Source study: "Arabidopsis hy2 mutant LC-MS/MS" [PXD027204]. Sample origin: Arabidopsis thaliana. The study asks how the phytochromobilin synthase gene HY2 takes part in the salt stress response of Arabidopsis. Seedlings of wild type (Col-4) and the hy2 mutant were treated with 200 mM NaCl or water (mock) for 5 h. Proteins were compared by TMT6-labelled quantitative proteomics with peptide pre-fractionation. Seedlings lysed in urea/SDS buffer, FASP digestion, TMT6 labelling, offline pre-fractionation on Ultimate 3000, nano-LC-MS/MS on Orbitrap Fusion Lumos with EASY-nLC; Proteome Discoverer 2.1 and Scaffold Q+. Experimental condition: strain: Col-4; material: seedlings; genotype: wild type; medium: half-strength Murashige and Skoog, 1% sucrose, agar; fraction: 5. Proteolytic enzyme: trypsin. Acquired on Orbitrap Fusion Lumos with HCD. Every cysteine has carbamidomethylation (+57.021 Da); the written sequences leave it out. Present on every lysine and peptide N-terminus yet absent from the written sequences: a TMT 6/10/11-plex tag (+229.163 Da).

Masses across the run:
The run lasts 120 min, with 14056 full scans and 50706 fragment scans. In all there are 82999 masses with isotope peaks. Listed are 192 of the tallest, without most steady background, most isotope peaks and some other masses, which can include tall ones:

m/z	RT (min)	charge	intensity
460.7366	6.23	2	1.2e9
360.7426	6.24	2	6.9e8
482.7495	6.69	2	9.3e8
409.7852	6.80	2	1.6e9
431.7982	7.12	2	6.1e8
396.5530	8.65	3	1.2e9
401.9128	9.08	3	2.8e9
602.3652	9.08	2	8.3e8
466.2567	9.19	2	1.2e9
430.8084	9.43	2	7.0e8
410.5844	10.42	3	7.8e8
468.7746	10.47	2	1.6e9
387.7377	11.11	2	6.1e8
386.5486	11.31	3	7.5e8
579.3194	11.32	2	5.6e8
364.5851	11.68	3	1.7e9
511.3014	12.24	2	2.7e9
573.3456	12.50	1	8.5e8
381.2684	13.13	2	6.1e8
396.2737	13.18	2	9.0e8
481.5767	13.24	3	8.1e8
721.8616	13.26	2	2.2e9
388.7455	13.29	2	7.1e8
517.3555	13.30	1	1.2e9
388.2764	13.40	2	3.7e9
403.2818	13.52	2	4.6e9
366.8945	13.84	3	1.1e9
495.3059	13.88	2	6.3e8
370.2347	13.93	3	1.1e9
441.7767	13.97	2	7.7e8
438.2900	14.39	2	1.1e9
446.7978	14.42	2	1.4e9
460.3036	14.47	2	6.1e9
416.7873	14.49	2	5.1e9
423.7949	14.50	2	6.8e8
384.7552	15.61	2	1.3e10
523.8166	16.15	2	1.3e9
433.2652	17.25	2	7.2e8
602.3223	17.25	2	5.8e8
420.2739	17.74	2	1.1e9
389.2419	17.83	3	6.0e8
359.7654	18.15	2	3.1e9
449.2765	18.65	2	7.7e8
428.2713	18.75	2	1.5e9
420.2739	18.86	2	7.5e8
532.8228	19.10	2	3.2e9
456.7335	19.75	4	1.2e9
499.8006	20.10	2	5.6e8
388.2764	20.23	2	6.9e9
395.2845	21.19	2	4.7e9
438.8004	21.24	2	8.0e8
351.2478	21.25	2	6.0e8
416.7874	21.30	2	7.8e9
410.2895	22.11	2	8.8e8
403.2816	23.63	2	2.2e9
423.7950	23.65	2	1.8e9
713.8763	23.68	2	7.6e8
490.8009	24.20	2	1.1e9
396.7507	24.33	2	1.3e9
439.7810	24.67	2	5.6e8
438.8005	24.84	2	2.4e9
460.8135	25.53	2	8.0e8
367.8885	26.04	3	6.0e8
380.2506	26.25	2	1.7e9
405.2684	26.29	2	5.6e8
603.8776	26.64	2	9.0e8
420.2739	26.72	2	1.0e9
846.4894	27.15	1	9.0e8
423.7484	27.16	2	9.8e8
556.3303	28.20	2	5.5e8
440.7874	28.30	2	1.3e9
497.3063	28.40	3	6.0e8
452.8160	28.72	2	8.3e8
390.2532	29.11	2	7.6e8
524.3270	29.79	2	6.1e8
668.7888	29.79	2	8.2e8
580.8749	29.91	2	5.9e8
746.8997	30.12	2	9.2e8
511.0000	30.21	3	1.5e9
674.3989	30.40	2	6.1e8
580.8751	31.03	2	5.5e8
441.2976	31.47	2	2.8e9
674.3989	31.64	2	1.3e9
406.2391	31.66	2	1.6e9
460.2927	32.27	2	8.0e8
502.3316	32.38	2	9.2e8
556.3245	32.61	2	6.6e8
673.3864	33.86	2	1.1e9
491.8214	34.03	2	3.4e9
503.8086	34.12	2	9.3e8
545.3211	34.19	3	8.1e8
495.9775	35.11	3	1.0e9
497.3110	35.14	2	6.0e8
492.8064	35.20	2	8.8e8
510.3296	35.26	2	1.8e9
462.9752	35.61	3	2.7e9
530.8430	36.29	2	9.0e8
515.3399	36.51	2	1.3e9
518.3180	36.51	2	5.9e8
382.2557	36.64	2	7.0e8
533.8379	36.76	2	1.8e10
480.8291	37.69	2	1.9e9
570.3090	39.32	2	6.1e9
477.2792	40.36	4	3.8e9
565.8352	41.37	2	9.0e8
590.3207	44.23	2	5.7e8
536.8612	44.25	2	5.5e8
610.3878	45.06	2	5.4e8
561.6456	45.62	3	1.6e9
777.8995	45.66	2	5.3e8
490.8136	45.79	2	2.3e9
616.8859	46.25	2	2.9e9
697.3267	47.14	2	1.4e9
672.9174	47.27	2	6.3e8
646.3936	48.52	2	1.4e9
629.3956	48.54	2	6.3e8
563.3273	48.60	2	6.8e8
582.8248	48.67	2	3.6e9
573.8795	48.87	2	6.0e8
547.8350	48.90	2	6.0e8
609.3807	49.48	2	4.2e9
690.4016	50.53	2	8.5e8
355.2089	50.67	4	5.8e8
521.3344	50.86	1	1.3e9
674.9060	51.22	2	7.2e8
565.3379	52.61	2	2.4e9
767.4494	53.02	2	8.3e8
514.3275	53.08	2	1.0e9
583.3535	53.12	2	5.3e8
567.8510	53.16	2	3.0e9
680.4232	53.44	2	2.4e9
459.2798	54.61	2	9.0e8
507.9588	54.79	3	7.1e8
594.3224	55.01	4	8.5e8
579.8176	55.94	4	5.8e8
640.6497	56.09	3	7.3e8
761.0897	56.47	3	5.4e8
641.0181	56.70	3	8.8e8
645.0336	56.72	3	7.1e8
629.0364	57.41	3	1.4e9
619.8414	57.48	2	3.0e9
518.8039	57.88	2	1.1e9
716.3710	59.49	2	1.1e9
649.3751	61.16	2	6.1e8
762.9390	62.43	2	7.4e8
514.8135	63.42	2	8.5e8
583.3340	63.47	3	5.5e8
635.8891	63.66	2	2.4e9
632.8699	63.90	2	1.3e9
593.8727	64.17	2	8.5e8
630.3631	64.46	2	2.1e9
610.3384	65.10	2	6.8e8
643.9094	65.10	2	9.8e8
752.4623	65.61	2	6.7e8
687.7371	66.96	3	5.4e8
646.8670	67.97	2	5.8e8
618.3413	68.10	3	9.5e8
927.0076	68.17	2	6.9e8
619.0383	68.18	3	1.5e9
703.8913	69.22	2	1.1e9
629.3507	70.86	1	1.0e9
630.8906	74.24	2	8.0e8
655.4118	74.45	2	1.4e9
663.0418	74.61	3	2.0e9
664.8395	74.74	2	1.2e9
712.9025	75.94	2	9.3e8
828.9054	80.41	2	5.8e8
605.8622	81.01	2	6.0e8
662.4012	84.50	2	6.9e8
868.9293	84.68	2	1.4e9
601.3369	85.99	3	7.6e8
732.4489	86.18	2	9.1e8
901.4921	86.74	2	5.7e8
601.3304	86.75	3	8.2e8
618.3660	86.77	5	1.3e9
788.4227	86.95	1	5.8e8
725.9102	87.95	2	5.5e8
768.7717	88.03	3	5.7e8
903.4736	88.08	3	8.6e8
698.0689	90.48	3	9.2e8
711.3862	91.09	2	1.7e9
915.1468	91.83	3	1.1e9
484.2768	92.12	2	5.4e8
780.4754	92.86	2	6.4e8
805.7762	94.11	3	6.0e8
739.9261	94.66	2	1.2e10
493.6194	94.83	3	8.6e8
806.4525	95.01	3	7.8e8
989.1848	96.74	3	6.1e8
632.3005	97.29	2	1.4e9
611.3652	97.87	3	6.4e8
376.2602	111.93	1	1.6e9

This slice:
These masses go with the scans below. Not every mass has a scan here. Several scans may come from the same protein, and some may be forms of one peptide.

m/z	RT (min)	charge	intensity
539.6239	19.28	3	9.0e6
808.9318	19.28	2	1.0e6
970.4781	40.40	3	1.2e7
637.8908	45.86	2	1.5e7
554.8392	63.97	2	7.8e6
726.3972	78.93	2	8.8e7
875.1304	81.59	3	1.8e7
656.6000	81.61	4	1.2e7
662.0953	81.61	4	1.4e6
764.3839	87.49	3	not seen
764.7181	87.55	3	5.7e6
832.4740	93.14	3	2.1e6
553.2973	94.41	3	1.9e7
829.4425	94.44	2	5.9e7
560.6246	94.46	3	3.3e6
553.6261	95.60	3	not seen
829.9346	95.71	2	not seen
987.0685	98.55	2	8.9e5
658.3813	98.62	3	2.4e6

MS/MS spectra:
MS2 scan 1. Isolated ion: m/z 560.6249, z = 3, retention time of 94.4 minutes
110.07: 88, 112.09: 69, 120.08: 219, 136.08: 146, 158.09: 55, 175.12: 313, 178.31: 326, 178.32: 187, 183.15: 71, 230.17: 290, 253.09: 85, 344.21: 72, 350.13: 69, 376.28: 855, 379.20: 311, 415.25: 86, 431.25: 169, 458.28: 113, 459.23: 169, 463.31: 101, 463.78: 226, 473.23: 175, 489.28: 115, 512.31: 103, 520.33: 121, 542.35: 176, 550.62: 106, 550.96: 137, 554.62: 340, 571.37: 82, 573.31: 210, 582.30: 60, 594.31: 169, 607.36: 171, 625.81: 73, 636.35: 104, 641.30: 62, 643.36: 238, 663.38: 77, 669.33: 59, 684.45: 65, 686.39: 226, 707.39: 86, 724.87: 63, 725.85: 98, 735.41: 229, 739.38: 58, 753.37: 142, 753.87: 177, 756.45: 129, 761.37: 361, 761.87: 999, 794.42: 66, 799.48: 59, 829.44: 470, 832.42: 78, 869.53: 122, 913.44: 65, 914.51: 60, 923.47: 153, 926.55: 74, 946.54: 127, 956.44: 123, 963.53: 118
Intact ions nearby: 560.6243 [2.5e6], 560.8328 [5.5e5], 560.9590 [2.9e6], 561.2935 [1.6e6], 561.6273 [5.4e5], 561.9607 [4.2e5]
Peak labels: 175.12 y1, 489.28 y5, 636.35 y6, 735.41 y7, 344.21 b1, 431.25 b2, 594.31 b3, 707.39 b4, 794.42 b5, 158.09 y1-NH3, 956.44 y9-NH3, 554.62 precursor-H2O^3, 112.09 Imm-R-NH3, 120.08 Imm-F, 136.08 Imm-Y, 230.17 intact tag
Top candidate: NSYLSEVFSIGGR, carrying a sodium ion in place of a proton (+21.982 Da) at an undetermined site
How sure: fairly high

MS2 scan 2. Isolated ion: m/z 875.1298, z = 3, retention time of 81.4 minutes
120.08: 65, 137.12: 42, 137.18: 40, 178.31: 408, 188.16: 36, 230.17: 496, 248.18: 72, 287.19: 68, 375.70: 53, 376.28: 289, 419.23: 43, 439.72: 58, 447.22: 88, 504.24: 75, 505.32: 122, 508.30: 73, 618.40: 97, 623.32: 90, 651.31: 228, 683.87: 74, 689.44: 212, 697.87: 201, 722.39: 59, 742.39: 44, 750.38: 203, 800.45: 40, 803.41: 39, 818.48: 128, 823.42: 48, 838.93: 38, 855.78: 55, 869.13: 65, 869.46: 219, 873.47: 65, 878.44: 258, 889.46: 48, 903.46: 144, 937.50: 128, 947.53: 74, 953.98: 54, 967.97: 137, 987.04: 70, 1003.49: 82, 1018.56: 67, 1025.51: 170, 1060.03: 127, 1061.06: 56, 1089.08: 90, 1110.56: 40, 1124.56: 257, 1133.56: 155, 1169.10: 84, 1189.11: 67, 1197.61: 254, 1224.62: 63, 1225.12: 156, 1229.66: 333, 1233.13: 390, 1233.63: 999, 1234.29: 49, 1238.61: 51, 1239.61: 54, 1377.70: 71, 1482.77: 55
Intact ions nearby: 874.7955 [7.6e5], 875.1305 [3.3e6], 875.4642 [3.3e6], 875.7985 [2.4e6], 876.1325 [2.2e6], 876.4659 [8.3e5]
Peak labels: 376.28 y1, 505.32 y2, 618.40 y3, 689.44 y4, 818.48 y5, 947.53 y6, 1018.56 y7, 1229.66 y9, 873.47 y13^2, 937.50 y14^2, 987.04 y15^2, 1089.08 y17^2, 1169.10 y18^2, 287.19 b1, 447.22 b2, 504.24 b3, 651.31 b4, 750.38 b5, 878.44 b6, 1025.51 b7, 1238.61 b9, 697.87 b10^2, 803.41 b12^2, 838.93 b13^2, 903.46 b14^2, 967.97 b15^2, 1003.49 b16^2, 1060.03 b17^2, 1482.77 y11-NH3, 1377.70 b10-NH3, 419.23 a2, 623.32 a4, 722.39 a5, 869.13 precursor-H2O^3, 869.46 precursor-NH3^3, 120.08 Imm-F, 230.17 intact tag
Top candidate: GCGFVQFVNRPNAEEALEK
How sure: high

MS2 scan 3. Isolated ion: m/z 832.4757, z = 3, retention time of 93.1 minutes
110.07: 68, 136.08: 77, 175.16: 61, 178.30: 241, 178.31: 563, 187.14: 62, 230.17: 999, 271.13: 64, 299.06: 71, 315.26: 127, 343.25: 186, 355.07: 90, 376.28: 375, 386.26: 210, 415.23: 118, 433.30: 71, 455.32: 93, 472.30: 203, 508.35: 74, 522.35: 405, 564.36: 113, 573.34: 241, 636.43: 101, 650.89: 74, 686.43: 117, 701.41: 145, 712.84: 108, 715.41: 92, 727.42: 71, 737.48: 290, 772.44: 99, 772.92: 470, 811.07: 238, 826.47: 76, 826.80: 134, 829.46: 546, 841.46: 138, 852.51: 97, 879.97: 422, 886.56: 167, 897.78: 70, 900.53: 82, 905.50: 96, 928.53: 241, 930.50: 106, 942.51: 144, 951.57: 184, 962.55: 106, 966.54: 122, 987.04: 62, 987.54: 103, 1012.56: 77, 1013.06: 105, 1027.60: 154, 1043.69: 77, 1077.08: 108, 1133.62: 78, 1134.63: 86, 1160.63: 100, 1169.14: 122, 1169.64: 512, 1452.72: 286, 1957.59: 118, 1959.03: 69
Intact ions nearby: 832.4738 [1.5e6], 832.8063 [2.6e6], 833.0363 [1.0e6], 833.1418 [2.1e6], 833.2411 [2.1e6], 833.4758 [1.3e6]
Peak labels: 376.28 y1, 636.43 y3, 737.48 y4, 852.51 y5, 951.57 y6, 1452.72 y10, 905.50 y11^2, 1012.56 y13^2, 1077.08 y14^2, 343.25 b1, 472.30 b2, 573.34 b3, 686.43 b4, 1043.69 b5, 522.35 b5^2, 650.89 b7^2, 715.41 b8^2, 772.92 b9^2, 879.97 b11^2, 930.50 b12^2, 987.04 b13^2, 315.26 a1, 826.47 precursor-H2O^3, 826.80 precursor-NH3^3, 230.17 intact tag, 987.54 b13^2+i, 1013.06 y13^2+i
Top candidate: LETLKPCEDVDTLFK
How sure: high

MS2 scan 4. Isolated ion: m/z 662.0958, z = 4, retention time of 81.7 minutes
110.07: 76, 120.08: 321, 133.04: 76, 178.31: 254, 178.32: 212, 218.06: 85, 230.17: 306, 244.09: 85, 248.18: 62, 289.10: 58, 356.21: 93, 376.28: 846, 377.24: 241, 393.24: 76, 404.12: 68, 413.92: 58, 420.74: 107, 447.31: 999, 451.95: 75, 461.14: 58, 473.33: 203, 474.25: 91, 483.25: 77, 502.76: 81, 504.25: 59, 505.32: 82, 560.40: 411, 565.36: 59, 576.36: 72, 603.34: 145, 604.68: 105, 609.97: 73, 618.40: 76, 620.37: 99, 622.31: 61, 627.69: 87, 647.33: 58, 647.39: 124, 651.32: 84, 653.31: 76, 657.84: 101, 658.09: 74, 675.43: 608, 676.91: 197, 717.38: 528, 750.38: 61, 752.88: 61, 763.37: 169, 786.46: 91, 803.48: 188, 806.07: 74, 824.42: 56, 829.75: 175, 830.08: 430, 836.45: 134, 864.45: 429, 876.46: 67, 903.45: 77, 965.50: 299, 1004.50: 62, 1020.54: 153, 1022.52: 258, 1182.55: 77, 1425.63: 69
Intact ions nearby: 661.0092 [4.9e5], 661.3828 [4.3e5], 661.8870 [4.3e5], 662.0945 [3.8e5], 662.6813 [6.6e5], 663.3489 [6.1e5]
Peak labels: 376.28 y1, 505.32 y2, 618.40 y3, 420.74 y5^2, 504.25 b3, 651.32 b4, 750.38 b5, 903.45 b14^2, 752.88 y11-NH3^2, 657.84 precursor-NH3^4, 120.08 Imm-F, 133.04 Imm-C(cam), 230.17 intact tag, 658.09 precursor-NH3^4+i
Top candidate: GCGFVQFVNRPNAEEALEK plus a sodium ion in place of a proton (+21.982 Da), site not determined
How sure: low

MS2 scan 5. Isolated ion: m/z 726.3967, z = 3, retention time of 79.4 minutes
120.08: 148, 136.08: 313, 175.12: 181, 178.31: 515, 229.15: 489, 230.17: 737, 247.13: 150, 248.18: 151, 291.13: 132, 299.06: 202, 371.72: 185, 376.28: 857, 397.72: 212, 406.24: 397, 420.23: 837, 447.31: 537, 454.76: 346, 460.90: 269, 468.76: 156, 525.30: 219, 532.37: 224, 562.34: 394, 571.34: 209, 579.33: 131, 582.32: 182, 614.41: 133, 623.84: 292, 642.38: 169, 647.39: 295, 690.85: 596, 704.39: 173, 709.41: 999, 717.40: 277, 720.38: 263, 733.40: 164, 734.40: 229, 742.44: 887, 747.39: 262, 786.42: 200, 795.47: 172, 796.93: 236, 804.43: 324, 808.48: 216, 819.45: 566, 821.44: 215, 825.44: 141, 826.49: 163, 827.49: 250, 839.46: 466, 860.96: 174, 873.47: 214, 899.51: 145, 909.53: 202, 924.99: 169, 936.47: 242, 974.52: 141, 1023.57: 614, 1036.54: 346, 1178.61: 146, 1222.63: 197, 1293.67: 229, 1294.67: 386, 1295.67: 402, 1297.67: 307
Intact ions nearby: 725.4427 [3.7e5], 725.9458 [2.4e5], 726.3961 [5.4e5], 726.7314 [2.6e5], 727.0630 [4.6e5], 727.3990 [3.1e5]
Peak labels: no ion series assigned
Top candidate: unidentified

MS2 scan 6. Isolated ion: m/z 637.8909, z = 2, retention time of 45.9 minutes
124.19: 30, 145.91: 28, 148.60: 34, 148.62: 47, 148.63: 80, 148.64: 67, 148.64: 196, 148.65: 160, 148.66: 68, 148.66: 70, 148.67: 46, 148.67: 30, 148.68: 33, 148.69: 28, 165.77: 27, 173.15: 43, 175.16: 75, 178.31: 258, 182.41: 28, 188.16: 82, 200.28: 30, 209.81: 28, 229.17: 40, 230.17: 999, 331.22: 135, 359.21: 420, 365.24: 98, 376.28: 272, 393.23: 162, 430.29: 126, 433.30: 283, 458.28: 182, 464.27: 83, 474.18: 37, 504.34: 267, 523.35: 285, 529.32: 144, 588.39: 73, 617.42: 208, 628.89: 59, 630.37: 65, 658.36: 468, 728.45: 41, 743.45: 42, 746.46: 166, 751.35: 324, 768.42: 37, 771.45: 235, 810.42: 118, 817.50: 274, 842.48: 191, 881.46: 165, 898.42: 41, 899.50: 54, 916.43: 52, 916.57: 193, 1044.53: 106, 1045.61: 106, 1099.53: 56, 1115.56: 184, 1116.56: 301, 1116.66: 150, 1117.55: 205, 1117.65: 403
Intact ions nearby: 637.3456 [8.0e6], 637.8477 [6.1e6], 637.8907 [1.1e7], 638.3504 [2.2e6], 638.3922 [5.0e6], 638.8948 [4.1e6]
Peak labels: 376.28 y1, 433.30 y2, 504.34 y3, 617.42 y4, 746.46 y5, 817.50 y6, 916.57 y7, 359.21 b1, 458.28 b2, 529.32 b3, 658.36 b4, 771.45 b5, 842.48 b6, 899.50 b7, 728.45 y5-H2O, 331.22 a1, 430.29 a2, 630.37 a4, 743.45 a5, 628.89 precursor-H2O^2, 230.17 intact tag
Top candidate: EVAEIAGK
How sure: high

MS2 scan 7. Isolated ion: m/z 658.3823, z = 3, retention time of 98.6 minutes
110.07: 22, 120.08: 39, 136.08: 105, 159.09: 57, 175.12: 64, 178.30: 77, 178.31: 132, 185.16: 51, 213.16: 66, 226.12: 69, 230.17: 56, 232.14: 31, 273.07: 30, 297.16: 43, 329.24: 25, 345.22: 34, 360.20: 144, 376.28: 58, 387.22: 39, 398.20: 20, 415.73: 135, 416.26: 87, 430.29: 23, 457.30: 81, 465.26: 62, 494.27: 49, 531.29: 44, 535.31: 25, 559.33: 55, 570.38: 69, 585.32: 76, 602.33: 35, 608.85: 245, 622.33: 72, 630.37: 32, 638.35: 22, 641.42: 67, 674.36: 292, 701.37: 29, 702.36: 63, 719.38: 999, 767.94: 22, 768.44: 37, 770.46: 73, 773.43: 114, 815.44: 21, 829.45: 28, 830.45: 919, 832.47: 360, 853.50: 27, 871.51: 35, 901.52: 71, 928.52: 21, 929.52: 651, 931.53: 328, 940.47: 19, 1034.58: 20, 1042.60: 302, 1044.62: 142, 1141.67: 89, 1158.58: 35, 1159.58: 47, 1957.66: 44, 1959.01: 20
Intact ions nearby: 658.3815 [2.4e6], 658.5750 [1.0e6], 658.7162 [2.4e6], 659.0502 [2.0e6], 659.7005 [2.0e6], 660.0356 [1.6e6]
Peak labels: 175.12 y1, 494.27 y4, 622.33 y5, 719.38 y6, 360.20 y6^2, 832.47 y7, 931.53 y8, 1044.62 y9, 430.29 b2, 559.33 b3, 674.36 b4, 773.43 b5, 830.45 b6, 929.52 b7, 1042.60 b8, 1141.67 b9, 701.37 y6-H2O, 702.36 y6-NH3, 815.44 y7-NH3, 901.52 a7, 185.16 internal VL-CO, 213.16 internal VL, 226.12 internal PQ, 297.16 internal PQA, 398.20 internal PQAT, 120.08 Imm-F, 230.17 intact tag
Top candidate: SLEDVGVLVIPQATFR
How sure: high

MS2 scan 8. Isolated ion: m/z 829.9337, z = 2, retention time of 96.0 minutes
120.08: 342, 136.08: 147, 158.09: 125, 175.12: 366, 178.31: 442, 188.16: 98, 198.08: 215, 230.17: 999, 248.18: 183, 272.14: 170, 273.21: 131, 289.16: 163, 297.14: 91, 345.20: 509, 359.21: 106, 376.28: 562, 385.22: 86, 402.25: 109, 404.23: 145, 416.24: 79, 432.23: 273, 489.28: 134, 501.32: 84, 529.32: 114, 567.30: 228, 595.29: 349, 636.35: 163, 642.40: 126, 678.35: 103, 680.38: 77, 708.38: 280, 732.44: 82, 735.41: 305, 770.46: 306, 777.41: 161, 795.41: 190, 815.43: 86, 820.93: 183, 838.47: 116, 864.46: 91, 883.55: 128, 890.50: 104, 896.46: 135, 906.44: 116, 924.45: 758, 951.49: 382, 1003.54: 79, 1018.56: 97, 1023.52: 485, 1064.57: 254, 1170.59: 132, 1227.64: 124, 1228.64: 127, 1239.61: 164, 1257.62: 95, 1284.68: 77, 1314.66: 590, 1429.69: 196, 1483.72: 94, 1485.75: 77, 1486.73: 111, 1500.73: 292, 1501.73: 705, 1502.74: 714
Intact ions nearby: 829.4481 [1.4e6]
Relative to scan 1, the neutral mass is about 21.00 Da lighter. The peaks in common include scan 1's y1, y5, y6 and y7.
Peak labels: 175.12 y1, 289.16 y3, 402.25 y4, 489.28 y5, 636.35 y6, 735.41 y7, 864.46 y8, 951.49 y9, 1064.57 y10, 1227.64 y11, 1314.66 y12, 345.20 b1, 432.23 b2, 595.29 b3, 708.38 b4, 795.41 b5, 924.45 b6, 1023.52 b7, 1170.59 b8, 1257.62 b9, 158.09 y1-NH3, 272.14 y3-NH3, 385.22 y4-NH3, 906.44 b6-H2O, 1239.61 b9-H2O, 404.23 a2, 567.30 a3, 680.38 a4, 896.46 a6, 820.93 precursor-H2O^2, 120.08 Imm-F, 136.08 Imm-Y, 230.17 intact tag, 1228.64 y11+i
Top candidate: N[Deamidated]SYLSEVFSIGGR
How sure: high

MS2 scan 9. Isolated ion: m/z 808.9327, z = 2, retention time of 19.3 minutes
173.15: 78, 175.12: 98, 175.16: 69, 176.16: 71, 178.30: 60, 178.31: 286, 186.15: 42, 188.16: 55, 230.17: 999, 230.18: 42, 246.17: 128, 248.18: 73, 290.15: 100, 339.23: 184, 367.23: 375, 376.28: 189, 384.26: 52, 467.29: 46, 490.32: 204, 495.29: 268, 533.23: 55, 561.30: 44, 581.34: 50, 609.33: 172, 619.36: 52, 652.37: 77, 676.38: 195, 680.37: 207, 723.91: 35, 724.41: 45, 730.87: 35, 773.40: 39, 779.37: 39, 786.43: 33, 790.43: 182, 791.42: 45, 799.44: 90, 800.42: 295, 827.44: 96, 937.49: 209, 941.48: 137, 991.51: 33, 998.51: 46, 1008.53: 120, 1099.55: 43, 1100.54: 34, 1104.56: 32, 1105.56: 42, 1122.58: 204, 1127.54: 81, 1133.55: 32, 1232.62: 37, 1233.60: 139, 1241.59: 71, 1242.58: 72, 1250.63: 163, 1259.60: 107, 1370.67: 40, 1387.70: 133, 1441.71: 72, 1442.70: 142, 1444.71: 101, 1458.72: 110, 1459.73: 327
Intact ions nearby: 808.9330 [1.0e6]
Peak labels: 376.28 y1, 490.32 y2, 619.36 y3, 676.38 y4, 790.43 y5, 937.49 y6, 1008.53 y7, 1122.58 y8, 1250.63 y9, 367.23 b1, 495.29 b2, 609.33 b3, 680.37 b4, 827.44 b5, 941.48 b6, 998.51 b7, 1127.54 b8, 1241.59 b9, 773.40 y5-NH3, 991.51 y7-NH3, 1104.56 y8-H2O, 1105.56 y8-NH3, 1232.62 y9-H2O, 1233.60 y9-NH3, 339.23 a1, 467.29 a2, 581.34 a3, 652.37 a4, 799.44 a5, 1099.55 a8, 800.42 precursor-NH3^2, 230.17 intact tag
Top candidate: HQNAFNGENK
How sure: high

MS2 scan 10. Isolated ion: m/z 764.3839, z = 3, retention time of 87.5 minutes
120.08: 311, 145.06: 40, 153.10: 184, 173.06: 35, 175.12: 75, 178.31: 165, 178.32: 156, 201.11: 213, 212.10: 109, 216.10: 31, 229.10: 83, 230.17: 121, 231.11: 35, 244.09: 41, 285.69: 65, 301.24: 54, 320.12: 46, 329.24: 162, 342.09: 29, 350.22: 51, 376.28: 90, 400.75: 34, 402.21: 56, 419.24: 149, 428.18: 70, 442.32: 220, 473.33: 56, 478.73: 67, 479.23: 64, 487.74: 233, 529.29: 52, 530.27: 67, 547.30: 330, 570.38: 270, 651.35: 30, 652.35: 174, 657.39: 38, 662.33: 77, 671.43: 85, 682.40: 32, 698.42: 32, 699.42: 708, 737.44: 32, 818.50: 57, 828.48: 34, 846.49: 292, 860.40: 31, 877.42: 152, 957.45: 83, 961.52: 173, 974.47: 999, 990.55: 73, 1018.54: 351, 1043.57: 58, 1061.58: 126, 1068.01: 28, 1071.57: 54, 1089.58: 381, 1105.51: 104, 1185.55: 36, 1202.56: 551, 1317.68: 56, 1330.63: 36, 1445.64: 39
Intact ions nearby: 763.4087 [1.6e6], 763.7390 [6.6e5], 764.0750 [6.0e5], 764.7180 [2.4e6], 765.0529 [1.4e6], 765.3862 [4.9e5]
Peak labels: 175.12 y1, 419.24 y3, 547.30 y4, 662.33 y5, 877.42 y7, 974.47 y8, 487.74 y8^2, 1105.51 y9, 1202.56 y10, 1330.63 y12, 1445.64 y13, 329.24 b1, 442.32 b2, 570.38 b3, 699.42 b4, 846.49 b5, 961.52 b6, 1018.54 b7, 1089.58 b8, 1317.68 b10, 402.21 y3-NH3, 529.29 y4-H2O, 530.27 y4-NH3, 860.40 y7-NH3, 957.45 y8-NH3, 478.73 y8-H2O^2, 479.23 y8-NH3^2, 682.40 b4-NH3, 828.48 b5-H2O, 1071.57 b8-H2O, 301.24 a1, 671.43 a4, 818.50 a5, 990.55 a7, 1061.58 a8, 145.06 internal N[Deamidated]G-CO, 173.06 internal N[Deamidated]G, 201.11 internal PM-CO, 212.10 internal PN, 216.10 internal NT, 229.10 internal PM, 244.09 internal DQ, 320.12 internal FN[Deamidated]G, 428.18 internal PNTD, 120.08 Imm-F, 230.17 intact tag
Top candidate: VLQEFN[Deamidated]GAPMPNTDQPFR
How sure: high

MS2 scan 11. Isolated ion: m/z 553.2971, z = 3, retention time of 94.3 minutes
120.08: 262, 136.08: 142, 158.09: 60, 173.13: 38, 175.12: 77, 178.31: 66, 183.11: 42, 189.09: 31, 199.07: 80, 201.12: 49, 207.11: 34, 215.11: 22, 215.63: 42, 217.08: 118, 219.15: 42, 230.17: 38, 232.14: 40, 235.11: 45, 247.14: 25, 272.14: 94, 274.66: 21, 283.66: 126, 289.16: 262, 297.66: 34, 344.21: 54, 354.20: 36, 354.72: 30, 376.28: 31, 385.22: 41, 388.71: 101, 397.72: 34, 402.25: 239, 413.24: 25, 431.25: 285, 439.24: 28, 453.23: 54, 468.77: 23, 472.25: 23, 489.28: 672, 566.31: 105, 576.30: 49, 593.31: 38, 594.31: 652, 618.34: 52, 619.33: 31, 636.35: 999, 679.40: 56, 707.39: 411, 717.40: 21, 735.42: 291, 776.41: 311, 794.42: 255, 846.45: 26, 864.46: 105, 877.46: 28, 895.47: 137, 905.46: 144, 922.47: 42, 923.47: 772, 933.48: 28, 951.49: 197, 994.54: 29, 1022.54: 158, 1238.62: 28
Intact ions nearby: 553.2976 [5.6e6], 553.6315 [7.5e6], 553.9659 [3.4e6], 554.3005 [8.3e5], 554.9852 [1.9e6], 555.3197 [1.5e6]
Compared with scan 8, this peptide measures about 0.98 Da lighter. Recurring here: scan 8's y1, y3, y4, y5, y6, y7, y8 and y9. Shifted by that mass: that scan's b1 to 344.21, b2 to 431.25, b3 to 594.31, b4 to 707.39, b5 to 794.42.
Peak labels: 175.12 y1, 232.14 y2, 289.16 y3, 402.25 y4, 489.28 y5, 636.35 y6, 735.42 y7, 864.46 y8, 951.49 y9, 344.21 b1, 431.25 b2, 594.31 b3, 707.39 b4, 794.42 b5, 923.47 b6, 1022.54 b7, 158.09 y1-NH3, 215.11 y2-NH3, 272.14 y3-NH3, 385.22 y4-NH3, 472.25 y5-NH3, 618.34 y6-H2O, 619.33 y6-NH3, 717.40 y7-H2O, 846.45 y8-H2O, 933.48 y9-H2O, 413.24 b2-H2O, 576.30 b3-H2O, 776.41 b5-H2O, 905.46 b6-H2O, 1238.62 b9-H2O, 566.31 a3, 679.40 a4, 895.47 a6, 994.54 a7, 173.13 internal LS-CO, 183.11 internal LS-H2O, 189.09 internal SE-CO, 199.07 internal SE-H2O, 201.12 internal LS, 207.11 internal FS-CO, 217.08 internal SE, 219.15 internal VF-CO, 235.11 internal FS, 247.14 internal VF, 120.08 Imm-F, 136.08 Imm-Y, 230.17 intact tag
Top candidate: NSYLSEVFSIGGR
How sure: high

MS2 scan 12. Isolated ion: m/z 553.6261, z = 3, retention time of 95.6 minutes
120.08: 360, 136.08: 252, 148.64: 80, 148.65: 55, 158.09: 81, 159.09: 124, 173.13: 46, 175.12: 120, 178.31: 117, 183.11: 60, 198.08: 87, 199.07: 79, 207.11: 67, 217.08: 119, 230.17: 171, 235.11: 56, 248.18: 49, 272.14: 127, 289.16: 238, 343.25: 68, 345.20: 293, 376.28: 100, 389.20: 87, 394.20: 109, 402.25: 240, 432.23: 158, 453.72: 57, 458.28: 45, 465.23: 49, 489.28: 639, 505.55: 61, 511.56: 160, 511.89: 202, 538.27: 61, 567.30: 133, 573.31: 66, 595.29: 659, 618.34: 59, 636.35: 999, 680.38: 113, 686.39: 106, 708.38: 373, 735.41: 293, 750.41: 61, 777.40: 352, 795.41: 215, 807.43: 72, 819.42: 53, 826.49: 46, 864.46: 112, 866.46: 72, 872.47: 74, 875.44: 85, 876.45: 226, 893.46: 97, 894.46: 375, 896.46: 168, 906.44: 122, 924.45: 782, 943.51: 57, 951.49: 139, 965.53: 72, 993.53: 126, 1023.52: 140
Same neutral mass as scan 8, in a different charge state and at about the same time. Shared peaks include scan 8's y1, y3, y4, y5, y6, y7, y8 and y9.
Peak labels: 175.12 y1, 289.16 y3, 402.25 y4, 489.28 y5, 636.35 y6, 735.41 y7, 864.46 y8, 951.49 y9, 345.20 b1, 432.23 b2, 595.29 b3, 708.38 b4, 795.41 b5, 924.45 b6, 1023.52 b7, 158.09 y1-NH3, 272.14 y3-NH3, 618.34 y6-H2O, 777.40 b5-H2O, 906.44 b6-H2O, 567.30 a3, 680.38 a4, 896.46 a6, 199.07 internal SE-H2O, 207.11 internal FS-CO, 217.08 internal SE, 235.11 internal FS, 120.08 Imm-F, 136.08 Imm-Y, 230.17 intact tag
Top candidate: N[Deamidated]SYLSEVFSIGGR
How sure: high

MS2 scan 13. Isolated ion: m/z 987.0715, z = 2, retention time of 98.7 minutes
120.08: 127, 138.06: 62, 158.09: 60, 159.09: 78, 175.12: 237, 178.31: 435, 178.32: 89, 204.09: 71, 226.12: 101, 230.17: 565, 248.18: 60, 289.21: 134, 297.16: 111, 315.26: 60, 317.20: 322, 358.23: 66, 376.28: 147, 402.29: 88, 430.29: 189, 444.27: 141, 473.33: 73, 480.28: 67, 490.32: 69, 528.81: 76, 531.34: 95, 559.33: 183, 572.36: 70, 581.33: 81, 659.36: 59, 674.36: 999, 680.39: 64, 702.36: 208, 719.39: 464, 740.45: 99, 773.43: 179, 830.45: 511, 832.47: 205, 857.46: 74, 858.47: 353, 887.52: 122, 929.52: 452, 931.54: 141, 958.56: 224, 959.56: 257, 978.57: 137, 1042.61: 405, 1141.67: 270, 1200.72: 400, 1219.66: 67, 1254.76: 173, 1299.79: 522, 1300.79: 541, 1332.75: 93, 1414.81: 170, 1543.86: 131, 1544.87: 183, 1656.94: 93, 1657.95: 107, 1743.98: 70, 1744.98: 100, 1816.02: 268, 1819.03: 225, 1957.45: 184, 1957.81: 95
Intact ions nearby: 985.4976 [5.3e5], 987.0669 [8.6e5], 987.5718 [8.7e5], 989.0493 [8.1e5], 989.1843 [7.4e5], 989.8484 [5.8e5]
Same neutral mass as scan 7, in a different charge state and at about the same time. The peaks in common include that scan's b6, b7, b8, b9, y1, y6, y7 and y8.
Peak labels: 175.12 y1, 719.39 y6, 832.47 y7, 931.54 y8, 1200.72 y11, 1299.79 y12, 1414.81 y13, 1543.86 y14, 1656.94 y15, 317.20 b1, 430.29 b2, 559.33 b3, 674.36 b4, 773.43 b5, 830.45 b6, 929.52 b7, 1042.61 b8, 1141.67 b9, 1254.76 b10, 158.09 y1-NH3, 702.36 y6-NH3, 289.21 a1, 402.29 a2, 531.34 a3, 226.12 internal PQ, 297.16 internal PQA, 120.08 Imm-F, 230.17 intact tag, 1300.79 y12+i, 1544.87 y14+i, 1657.95 y15+i
Top candidate: SLEDVGVLVIPQATFR
How sure: high

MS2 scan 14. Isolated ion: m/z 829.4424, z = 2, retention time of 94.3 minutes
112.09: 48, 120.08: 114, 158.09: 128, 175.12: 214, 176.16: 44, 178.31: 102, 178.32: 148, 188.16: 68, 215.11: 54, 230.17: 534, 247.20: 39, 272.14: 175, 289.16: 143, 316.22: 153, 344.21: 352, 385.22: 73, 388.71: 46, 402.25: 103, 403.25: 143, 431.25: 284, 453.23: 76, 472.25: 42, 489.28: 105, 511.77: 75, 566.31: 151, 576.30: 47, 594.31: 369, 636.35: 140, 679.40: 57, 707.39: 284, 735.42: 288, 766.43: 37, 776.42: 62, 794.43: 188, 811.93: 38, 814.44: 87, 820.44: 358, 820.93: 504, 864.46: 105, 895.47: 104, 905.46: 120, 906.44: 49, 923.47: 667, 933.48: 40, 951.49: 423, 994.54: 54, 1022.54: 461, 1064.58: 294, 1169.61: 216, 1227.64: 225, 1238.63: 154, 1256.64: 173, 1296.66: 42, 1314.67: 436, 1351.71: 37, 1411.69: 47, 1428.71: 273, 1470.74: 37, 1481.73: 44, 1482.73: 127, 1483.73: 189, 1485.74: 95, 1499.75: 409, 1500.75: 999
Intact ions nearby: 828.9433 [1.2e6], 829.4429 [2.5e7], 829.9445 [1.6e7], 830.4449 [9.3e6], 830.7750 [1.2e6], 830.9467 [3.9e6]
Same neutral mass as scan 11, in a different charge state and at about the same time. Recurring here: scan 11's y1, y3, y4, y5, y6, y7, y8 and y9.
Peak labels: 175.12 y1, 289.16 y3, 402.25 y4, 489.28 y5, 636.35 y6, 735.42 y7, 864.46 y8, 951.49 y9, 1064.58 y10, 1227.64 y11, 1314.67 y12, 344.21 b1, 431.25 b2, 594.31 b3, 707.39 b4, 794.43 b5, 923.47 b6, 1022.54 b7, 1169.61 b8, 1256.64 b9, 158.09 y1-NH3, 215.11 y2-NH3, 272.14 y3-NH3, 385.22 y4-NH3, 472.25 y5-NH3, 933.48 y9-H2O, 1296.66 y12-H2O, 576.30 b3-H2O, 776.42 b5-H2O, 905.46 b6-H2O, 906.44 b6-NH3, 1238.63 b9-H2O, 1351.71 b10-H2O, 316.22 a1, 403.25 a2, 566.31 a3, 679.40 a4, 766.43 a5, 895.47 a6, 994.54 a7, 820.44 precursor-H2O^2, 820.93 precursor-NH3^2, 112.09 Imm-R-NH3, 120.08 Imm-F, 230.17 intact tag
Top candidate: NSYLSEVFSIGGR
How sure: high

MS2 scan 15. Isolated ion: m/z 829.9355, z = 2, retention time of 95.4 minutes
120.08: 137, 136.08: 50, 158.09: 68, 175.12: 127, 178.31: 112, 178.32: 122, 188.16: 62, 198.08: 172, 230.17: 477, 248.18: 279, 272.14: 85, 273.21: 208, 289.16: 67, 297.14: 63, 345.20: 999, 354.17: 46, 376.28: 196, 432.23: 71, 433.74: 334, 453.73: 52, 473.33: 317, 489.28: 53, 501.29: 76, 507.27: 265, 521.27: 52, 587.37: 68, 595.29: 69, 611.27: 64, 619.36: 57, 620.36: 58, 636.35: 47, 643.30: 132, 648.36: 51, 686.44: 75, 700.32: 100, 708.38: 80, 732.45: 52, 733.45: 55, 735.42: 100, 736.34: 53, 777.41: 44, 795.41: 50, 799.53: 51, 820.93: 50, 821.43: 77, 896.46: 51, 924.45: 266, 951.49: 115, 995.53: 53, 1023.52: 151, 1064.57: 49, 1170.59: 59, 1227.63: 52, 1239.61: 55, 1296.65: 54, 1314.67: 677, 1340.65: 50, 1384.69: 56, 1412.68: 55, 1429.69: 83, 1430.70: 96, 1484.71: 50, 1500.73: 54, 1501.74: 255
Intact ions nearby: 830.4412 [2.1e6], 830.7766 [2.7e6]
The same neutral mass as scan 12, at another charge and at about the same time. The peaks in common include that scan's b6, b7, y1, y3, y5, y6, y7 and y9.
Peak labels: 175.12 y1, 289.16 y3, 489.28 y5, 636.35 y6, 735.42 y7, 951.49 y9, 1064.57 y10, 1227.63 y11, 1314.67 y12, 345.20 b1, 432.23 b2, 595.29 b3, 708.38 b4, 795.41 b5, 924.45 b6, 1023.52 b7, 1170.59 b8, 158.09 y1-NH3, 272.14 y3-NH3, 1296.65 y12-H2O, 777.41 b5-H2O, 1239.61 b9-H2O, 896.46 a6, 995.53 a7, 820.93 precursor-H2O^2, 120.08 Imm-F, 136.08 Imm-Y, 230.17 intact tag, 821.43 precursor-H2O^2+i
Top candidate: N[Deamidated]SYLSEVFSIGGR
How sure: high

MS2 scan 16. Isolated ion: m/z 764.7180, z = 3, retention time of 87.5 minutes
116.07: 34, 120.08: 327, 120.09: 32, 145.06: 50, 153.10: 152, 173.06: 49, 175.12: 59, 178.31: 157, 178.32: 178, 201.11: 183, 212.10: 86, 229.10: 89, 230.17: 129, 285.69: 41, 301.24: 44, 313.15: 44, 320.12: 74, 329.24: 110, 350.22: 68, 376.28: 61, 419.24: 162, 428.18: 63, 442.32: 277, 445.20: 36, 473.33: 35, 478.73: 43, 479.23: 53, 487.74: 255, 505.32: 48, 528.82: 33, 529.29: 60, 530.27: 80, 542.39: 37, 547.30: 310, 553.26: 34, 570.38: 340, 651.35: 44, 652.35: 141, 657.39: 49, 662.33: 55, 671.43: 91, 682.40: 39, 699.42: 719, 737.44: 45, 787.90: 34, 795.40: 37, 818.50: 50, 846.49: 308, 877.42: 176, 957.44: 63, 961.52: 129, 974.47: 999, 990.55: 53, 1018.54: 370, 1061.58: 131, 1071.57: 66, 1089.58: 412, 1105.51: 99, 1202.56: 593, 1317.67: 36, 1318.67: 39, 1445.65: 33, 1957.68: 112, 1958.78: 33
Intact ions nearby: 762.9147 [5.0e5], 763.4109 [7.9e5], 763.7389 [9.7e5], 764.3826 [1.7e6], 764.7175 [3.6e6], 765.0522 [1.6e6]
Peak labels: 175.12 y1, 419.24 y3, 547.30 y4, 662.33 y5, 877.42 y7, 974.47 y8, 487.74 y8^2, 1105.51 y9, 553.26 y9^2, 1202.56 y10, 1445.65 y13, 329.24 b1, 442.32 b2, 570.38 b3, 699.42 b4, 846.49 b5, 961.52 b6, 1018.54 b7, 1089.58 b8, 1317.67 b10, 529.29 y4-H2O, 530.27 y4-NH3, 957.44 y8-NH3, 478.73 y8-H2O^2, 682.40 b4-NH3, 1071.57 b8-H2O, 301.24 a1, 542.39 a3, 671.43 a4, 818.50 a5, 990.55 a7, 1061.58 a8, 145.06 internal N[Deamidated]G-CO, 173.06 internal N[Deamidated]G, 201.11 internal PM-CO, 212.10 internal PN, 229.10 internal PM, 313.15 internal PNT, 320.12 internal FN[Deamidated]G, 428.18 internal PNTD, 120.08 Imm-F, 230.17 intact tag, 479.23 y8-H2O^2+i, 1318.67 b10+i
Top candidate: VLQEFN[Deamidated]GAPMPNTDQPFR via the M+1 peak
How sure: fairly high

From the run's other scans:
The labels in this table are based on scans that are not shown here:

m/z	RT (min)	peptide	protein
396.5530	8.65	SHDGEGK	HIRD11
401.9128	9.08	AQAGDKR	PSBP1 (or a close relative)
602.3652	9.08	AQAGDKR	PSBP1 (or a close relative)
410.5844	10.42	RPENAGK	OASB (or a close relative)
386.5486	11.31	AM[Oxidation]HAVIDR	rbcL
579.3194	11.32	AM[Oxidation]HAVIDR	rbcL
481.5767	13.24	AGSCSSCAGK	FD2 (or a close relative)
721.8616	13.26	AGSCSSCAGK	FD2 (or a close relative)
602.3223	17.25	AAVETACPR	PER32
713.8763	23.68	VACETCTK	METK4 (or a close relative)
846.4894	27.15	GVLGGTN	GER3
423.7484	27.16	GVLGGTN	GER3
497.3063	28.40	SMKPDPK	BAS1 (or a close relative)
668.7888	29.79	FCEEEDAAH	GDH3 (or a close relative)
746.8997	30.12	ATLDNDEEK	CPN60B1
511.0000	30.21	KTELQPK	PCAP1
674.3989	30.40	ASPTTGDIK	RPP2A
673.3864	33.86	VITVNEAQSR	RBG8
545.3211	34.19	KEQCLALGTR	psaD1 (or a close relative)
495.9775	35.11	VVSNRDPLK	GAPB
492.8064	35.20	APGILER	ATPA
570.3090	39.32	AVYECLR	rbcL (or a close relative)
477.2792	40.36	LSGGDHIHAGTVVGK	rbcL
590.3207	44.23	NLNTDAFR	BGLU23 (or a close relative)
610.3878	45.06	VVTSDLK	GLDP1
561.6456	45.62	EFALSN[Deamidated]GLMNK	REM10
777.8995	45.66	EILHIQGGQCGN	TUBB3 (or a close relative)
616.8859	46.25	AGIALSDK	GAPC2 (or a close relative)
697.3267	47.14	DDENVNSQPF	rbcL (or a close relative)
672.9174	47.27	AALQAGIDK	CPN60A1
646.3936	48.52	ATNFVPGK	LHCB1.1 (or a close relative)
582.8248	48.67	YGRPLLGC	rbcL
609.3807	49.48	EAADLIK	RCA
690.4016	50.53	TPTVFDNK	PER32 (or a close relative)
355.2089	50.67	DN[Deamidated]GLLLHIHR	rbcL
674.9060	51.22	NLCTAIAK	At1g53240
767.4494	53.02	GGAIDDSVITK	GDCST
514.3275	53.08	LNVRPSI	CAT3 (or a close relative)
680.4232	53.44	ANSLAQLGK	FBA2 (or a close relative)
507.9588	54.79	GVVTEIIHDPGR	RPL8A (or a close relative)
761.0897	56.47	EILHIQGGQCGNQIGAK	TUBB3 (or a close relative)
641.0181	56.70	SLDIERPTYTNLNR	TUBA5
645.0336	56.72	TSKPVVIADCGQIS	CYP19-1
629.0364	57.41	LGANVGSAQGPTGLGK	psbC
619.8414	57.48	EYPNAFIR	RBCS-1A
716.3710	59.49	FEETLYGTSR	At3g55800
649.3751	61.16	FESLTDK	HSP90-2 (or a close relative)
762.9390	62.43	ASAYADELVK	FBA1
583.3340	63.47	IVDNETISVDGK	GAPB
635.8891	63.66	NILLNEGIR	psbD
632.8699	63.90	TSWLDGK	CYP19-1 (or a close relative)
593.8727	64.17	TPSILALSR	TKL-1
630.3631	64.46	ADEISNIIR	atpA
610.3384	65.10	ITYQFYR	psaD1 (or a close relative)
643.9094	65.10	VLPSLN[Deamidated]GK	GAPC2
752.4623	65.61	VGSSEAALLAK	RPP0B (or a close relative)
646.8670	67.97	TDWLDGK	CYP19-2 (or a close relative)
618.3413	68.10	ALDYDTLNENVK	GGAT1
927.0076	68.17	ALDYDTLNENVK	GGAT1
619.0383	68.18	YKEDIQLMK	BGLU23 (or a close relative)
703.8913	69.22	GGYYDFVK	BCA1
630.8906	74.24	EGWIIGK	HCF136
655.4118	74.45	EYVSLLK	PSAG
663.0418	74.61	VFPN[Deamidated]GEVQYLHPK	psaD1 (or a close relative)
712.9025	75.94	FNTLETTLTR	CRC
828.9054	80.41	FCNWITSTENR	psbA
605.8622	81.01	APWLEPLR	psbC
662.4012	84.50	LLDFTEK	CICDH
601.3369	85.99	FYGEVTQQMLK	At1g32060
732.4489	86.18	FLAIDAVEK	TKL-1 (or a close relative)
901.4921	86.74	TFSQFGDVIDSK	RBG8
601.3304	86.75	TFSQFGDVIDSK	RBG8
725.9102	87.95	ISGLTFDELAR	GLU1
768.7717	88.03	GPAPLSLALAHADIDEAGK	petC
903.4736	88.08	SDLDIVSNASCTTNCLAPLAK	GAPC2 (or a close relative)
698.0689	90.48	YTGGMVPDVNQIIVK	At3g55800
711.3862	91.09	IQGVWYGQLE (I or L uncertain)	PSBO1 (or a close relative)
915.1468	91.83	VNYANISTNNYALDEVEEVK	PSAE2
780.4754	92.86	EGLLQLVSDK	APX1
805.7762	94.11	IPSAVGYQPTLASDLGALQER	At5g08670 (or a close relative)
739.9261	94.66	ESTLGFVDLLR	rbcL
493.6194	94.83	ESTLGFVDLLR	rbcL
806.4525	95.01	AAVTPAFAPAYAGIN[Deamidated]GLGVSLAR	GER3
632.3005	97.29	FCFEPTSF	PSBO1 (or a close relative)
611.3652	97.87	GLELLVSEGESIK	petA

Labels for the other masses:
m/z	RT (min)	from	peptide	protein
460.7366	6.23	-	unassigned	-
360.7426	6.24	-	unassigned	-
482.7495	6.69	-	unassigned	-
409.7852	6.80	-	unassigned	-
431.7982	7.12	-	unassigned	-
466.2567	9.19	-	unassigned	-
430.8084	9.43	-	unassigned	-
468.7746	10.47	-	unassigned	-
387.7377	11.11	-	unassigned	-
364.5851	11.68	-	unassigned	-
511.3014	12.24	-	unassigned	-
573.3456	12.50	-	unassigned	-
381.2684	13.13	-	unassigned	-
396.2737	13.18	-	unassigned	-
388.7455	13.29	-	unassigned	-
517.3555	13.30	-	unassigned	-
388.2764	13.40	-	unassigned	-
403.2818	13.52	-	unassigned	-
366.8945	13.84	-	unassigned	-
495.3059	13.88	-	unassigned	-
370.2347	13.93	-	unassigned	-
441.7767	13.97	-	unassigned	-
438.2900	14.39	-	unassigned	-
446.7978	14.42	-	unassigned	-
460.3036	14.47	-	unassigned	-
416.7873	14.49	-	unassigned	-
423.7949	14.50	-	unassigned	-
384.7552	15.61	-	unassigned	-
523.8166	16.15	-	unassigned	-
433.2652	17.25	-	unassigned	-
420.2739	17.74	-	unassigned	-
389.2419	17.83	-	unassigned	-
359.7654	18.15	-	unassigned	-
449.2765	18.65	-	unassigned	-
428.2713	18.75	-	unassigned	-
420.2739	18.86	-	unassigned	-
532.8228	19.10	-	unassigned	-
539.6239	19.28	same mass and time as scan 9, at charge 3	HQNAFNGENK	RBP47C' (or a close relative)
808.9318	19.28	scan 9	HQNAFNGENK	RBP47C' (or a close relative)
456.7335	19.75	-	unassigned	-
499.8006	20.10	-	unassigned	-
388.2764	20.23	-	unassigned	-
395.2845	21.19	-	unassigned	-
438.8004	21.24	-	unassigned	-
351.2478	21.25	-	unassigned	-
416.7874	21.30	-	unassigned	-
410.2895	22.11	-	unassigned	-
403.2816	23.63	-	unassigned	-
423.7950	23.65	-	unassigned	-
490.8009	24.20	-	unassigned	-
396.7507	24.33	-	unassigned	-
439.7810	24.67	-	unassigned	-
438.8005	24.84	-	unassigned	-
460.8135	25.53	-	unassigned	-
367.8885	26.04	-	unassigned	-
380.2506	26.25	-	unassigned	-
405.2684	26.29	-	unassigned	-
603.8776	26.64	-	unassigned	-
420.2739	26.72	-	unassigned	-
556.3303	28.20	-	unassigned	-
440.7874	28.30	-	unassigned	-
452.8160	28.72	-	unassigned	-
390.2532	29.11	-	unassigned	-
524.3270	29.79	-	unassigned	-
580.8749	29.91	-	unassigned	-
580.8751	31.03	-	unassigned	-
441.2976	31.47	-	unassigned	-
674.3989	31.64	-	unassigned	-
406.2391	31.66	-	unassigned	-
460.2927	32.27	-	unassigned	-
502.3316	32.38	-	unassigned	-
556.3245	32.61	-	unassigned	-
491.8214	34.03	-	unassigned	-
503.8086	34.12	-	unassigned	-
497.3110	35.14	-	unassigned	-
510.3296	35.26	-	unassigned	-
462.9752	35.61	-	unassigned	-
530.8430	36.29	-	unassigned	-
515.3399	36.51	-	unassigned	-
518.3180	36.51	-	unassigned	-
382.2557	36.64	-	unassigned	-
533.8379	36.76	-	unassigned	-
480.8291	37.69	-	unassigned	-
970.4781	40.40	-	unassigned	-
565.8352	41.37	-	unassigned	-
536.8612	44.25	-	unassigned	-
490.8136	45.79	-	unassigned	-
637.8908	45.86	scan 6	EVAEIAGK	THA2
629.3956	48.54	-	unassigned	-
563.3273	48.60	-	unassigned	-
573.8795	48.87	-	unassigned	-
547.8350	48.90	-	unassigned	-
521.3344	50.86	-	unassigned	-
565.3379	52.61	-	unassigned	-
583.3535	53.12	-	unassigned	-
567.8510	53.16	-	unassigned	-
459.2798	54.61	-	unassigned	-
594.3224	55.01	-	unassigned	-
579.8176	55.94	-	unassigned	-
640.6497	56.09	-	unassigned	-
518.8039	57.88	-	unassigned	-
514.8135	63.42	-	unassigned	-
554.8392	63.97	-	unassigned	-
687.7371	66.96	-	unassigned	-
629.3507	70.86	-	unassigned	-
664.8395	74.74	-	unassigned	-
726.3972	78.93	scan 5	unassigned	-
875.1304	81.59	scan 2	GCGFVQFVNRPNAEEALEK	RBP47C' (or a close relative)
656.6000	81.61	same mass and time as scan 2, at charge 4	GCGFVQFVNRPNAEEALEK	RBP47C' (or a close relative)
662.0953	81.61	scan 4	GCGFVQFVNRPNAEEALEK with a sodium ion in place of a proton (+21.982 Da); the site is not settled (only a guess)	RBP47C' (or a close relative), if the peptide is right
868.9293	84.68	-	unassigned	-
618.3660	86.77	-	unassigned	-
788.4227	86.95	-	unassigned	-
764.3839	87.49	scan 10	VLQEFN[Deamidated]GAPMPNTDQPFR	RBP47C'
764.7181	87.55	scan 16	VLQEFN[Deamidated]GAPMPNTDQPFR via the M+1 peak	RBP47C'
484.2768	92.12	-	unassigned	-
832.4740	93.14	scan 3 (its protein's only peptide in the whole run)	LETLKPCEDVDTLFK	NAS4 (rests on one peptide)
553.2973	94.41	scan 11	NSYLSEVFSIGGR	MATH domain-containing protein (A0A384KW99)
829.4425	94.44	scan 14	NSYLSEVFSIGGR	MATH domain-containing protein (A0A384KW99)
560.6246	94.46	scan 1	NSYLSEVFSIGGR + a sodium ion in place of a proton (+21.982 Da) (site open)	MATH domain-containing protein (A0A384KW99)
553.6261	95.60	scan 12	N[Deamidated]SYLSEVFSIGGR	MATH domain-containing protein (A0A384KW99)
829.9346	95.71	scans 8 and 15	N[Deamidated]SYLSEVFSIGGR	MATH domain-containing protein (A0A384KW99)
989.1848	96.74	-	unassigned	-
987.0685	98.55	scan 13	SLEDVGVLVIPQATFR	THA2
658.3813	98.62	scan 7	SLEDVGVLVIPQATFR	THA2
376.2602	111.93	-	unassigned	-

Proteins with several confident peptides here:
- Scans 2, 9, 10 and 16: 3 peptides of Polyadenylate-binding protein RBP47C' (RBP47C', Q9SX80). These scans cover residues 94-103, 162-179 and 342-360 of its 434 residues. 2 of the peptides could also come from a close relative. Scan 4 may belong here too.
- Scans 6, 7 and 13: 2 peptides of Probable low-specificity L-threonine aldolase 2 (THA2, Q9FPH3). These scans cover residues 50-57 and 313-328 of its 355 residues.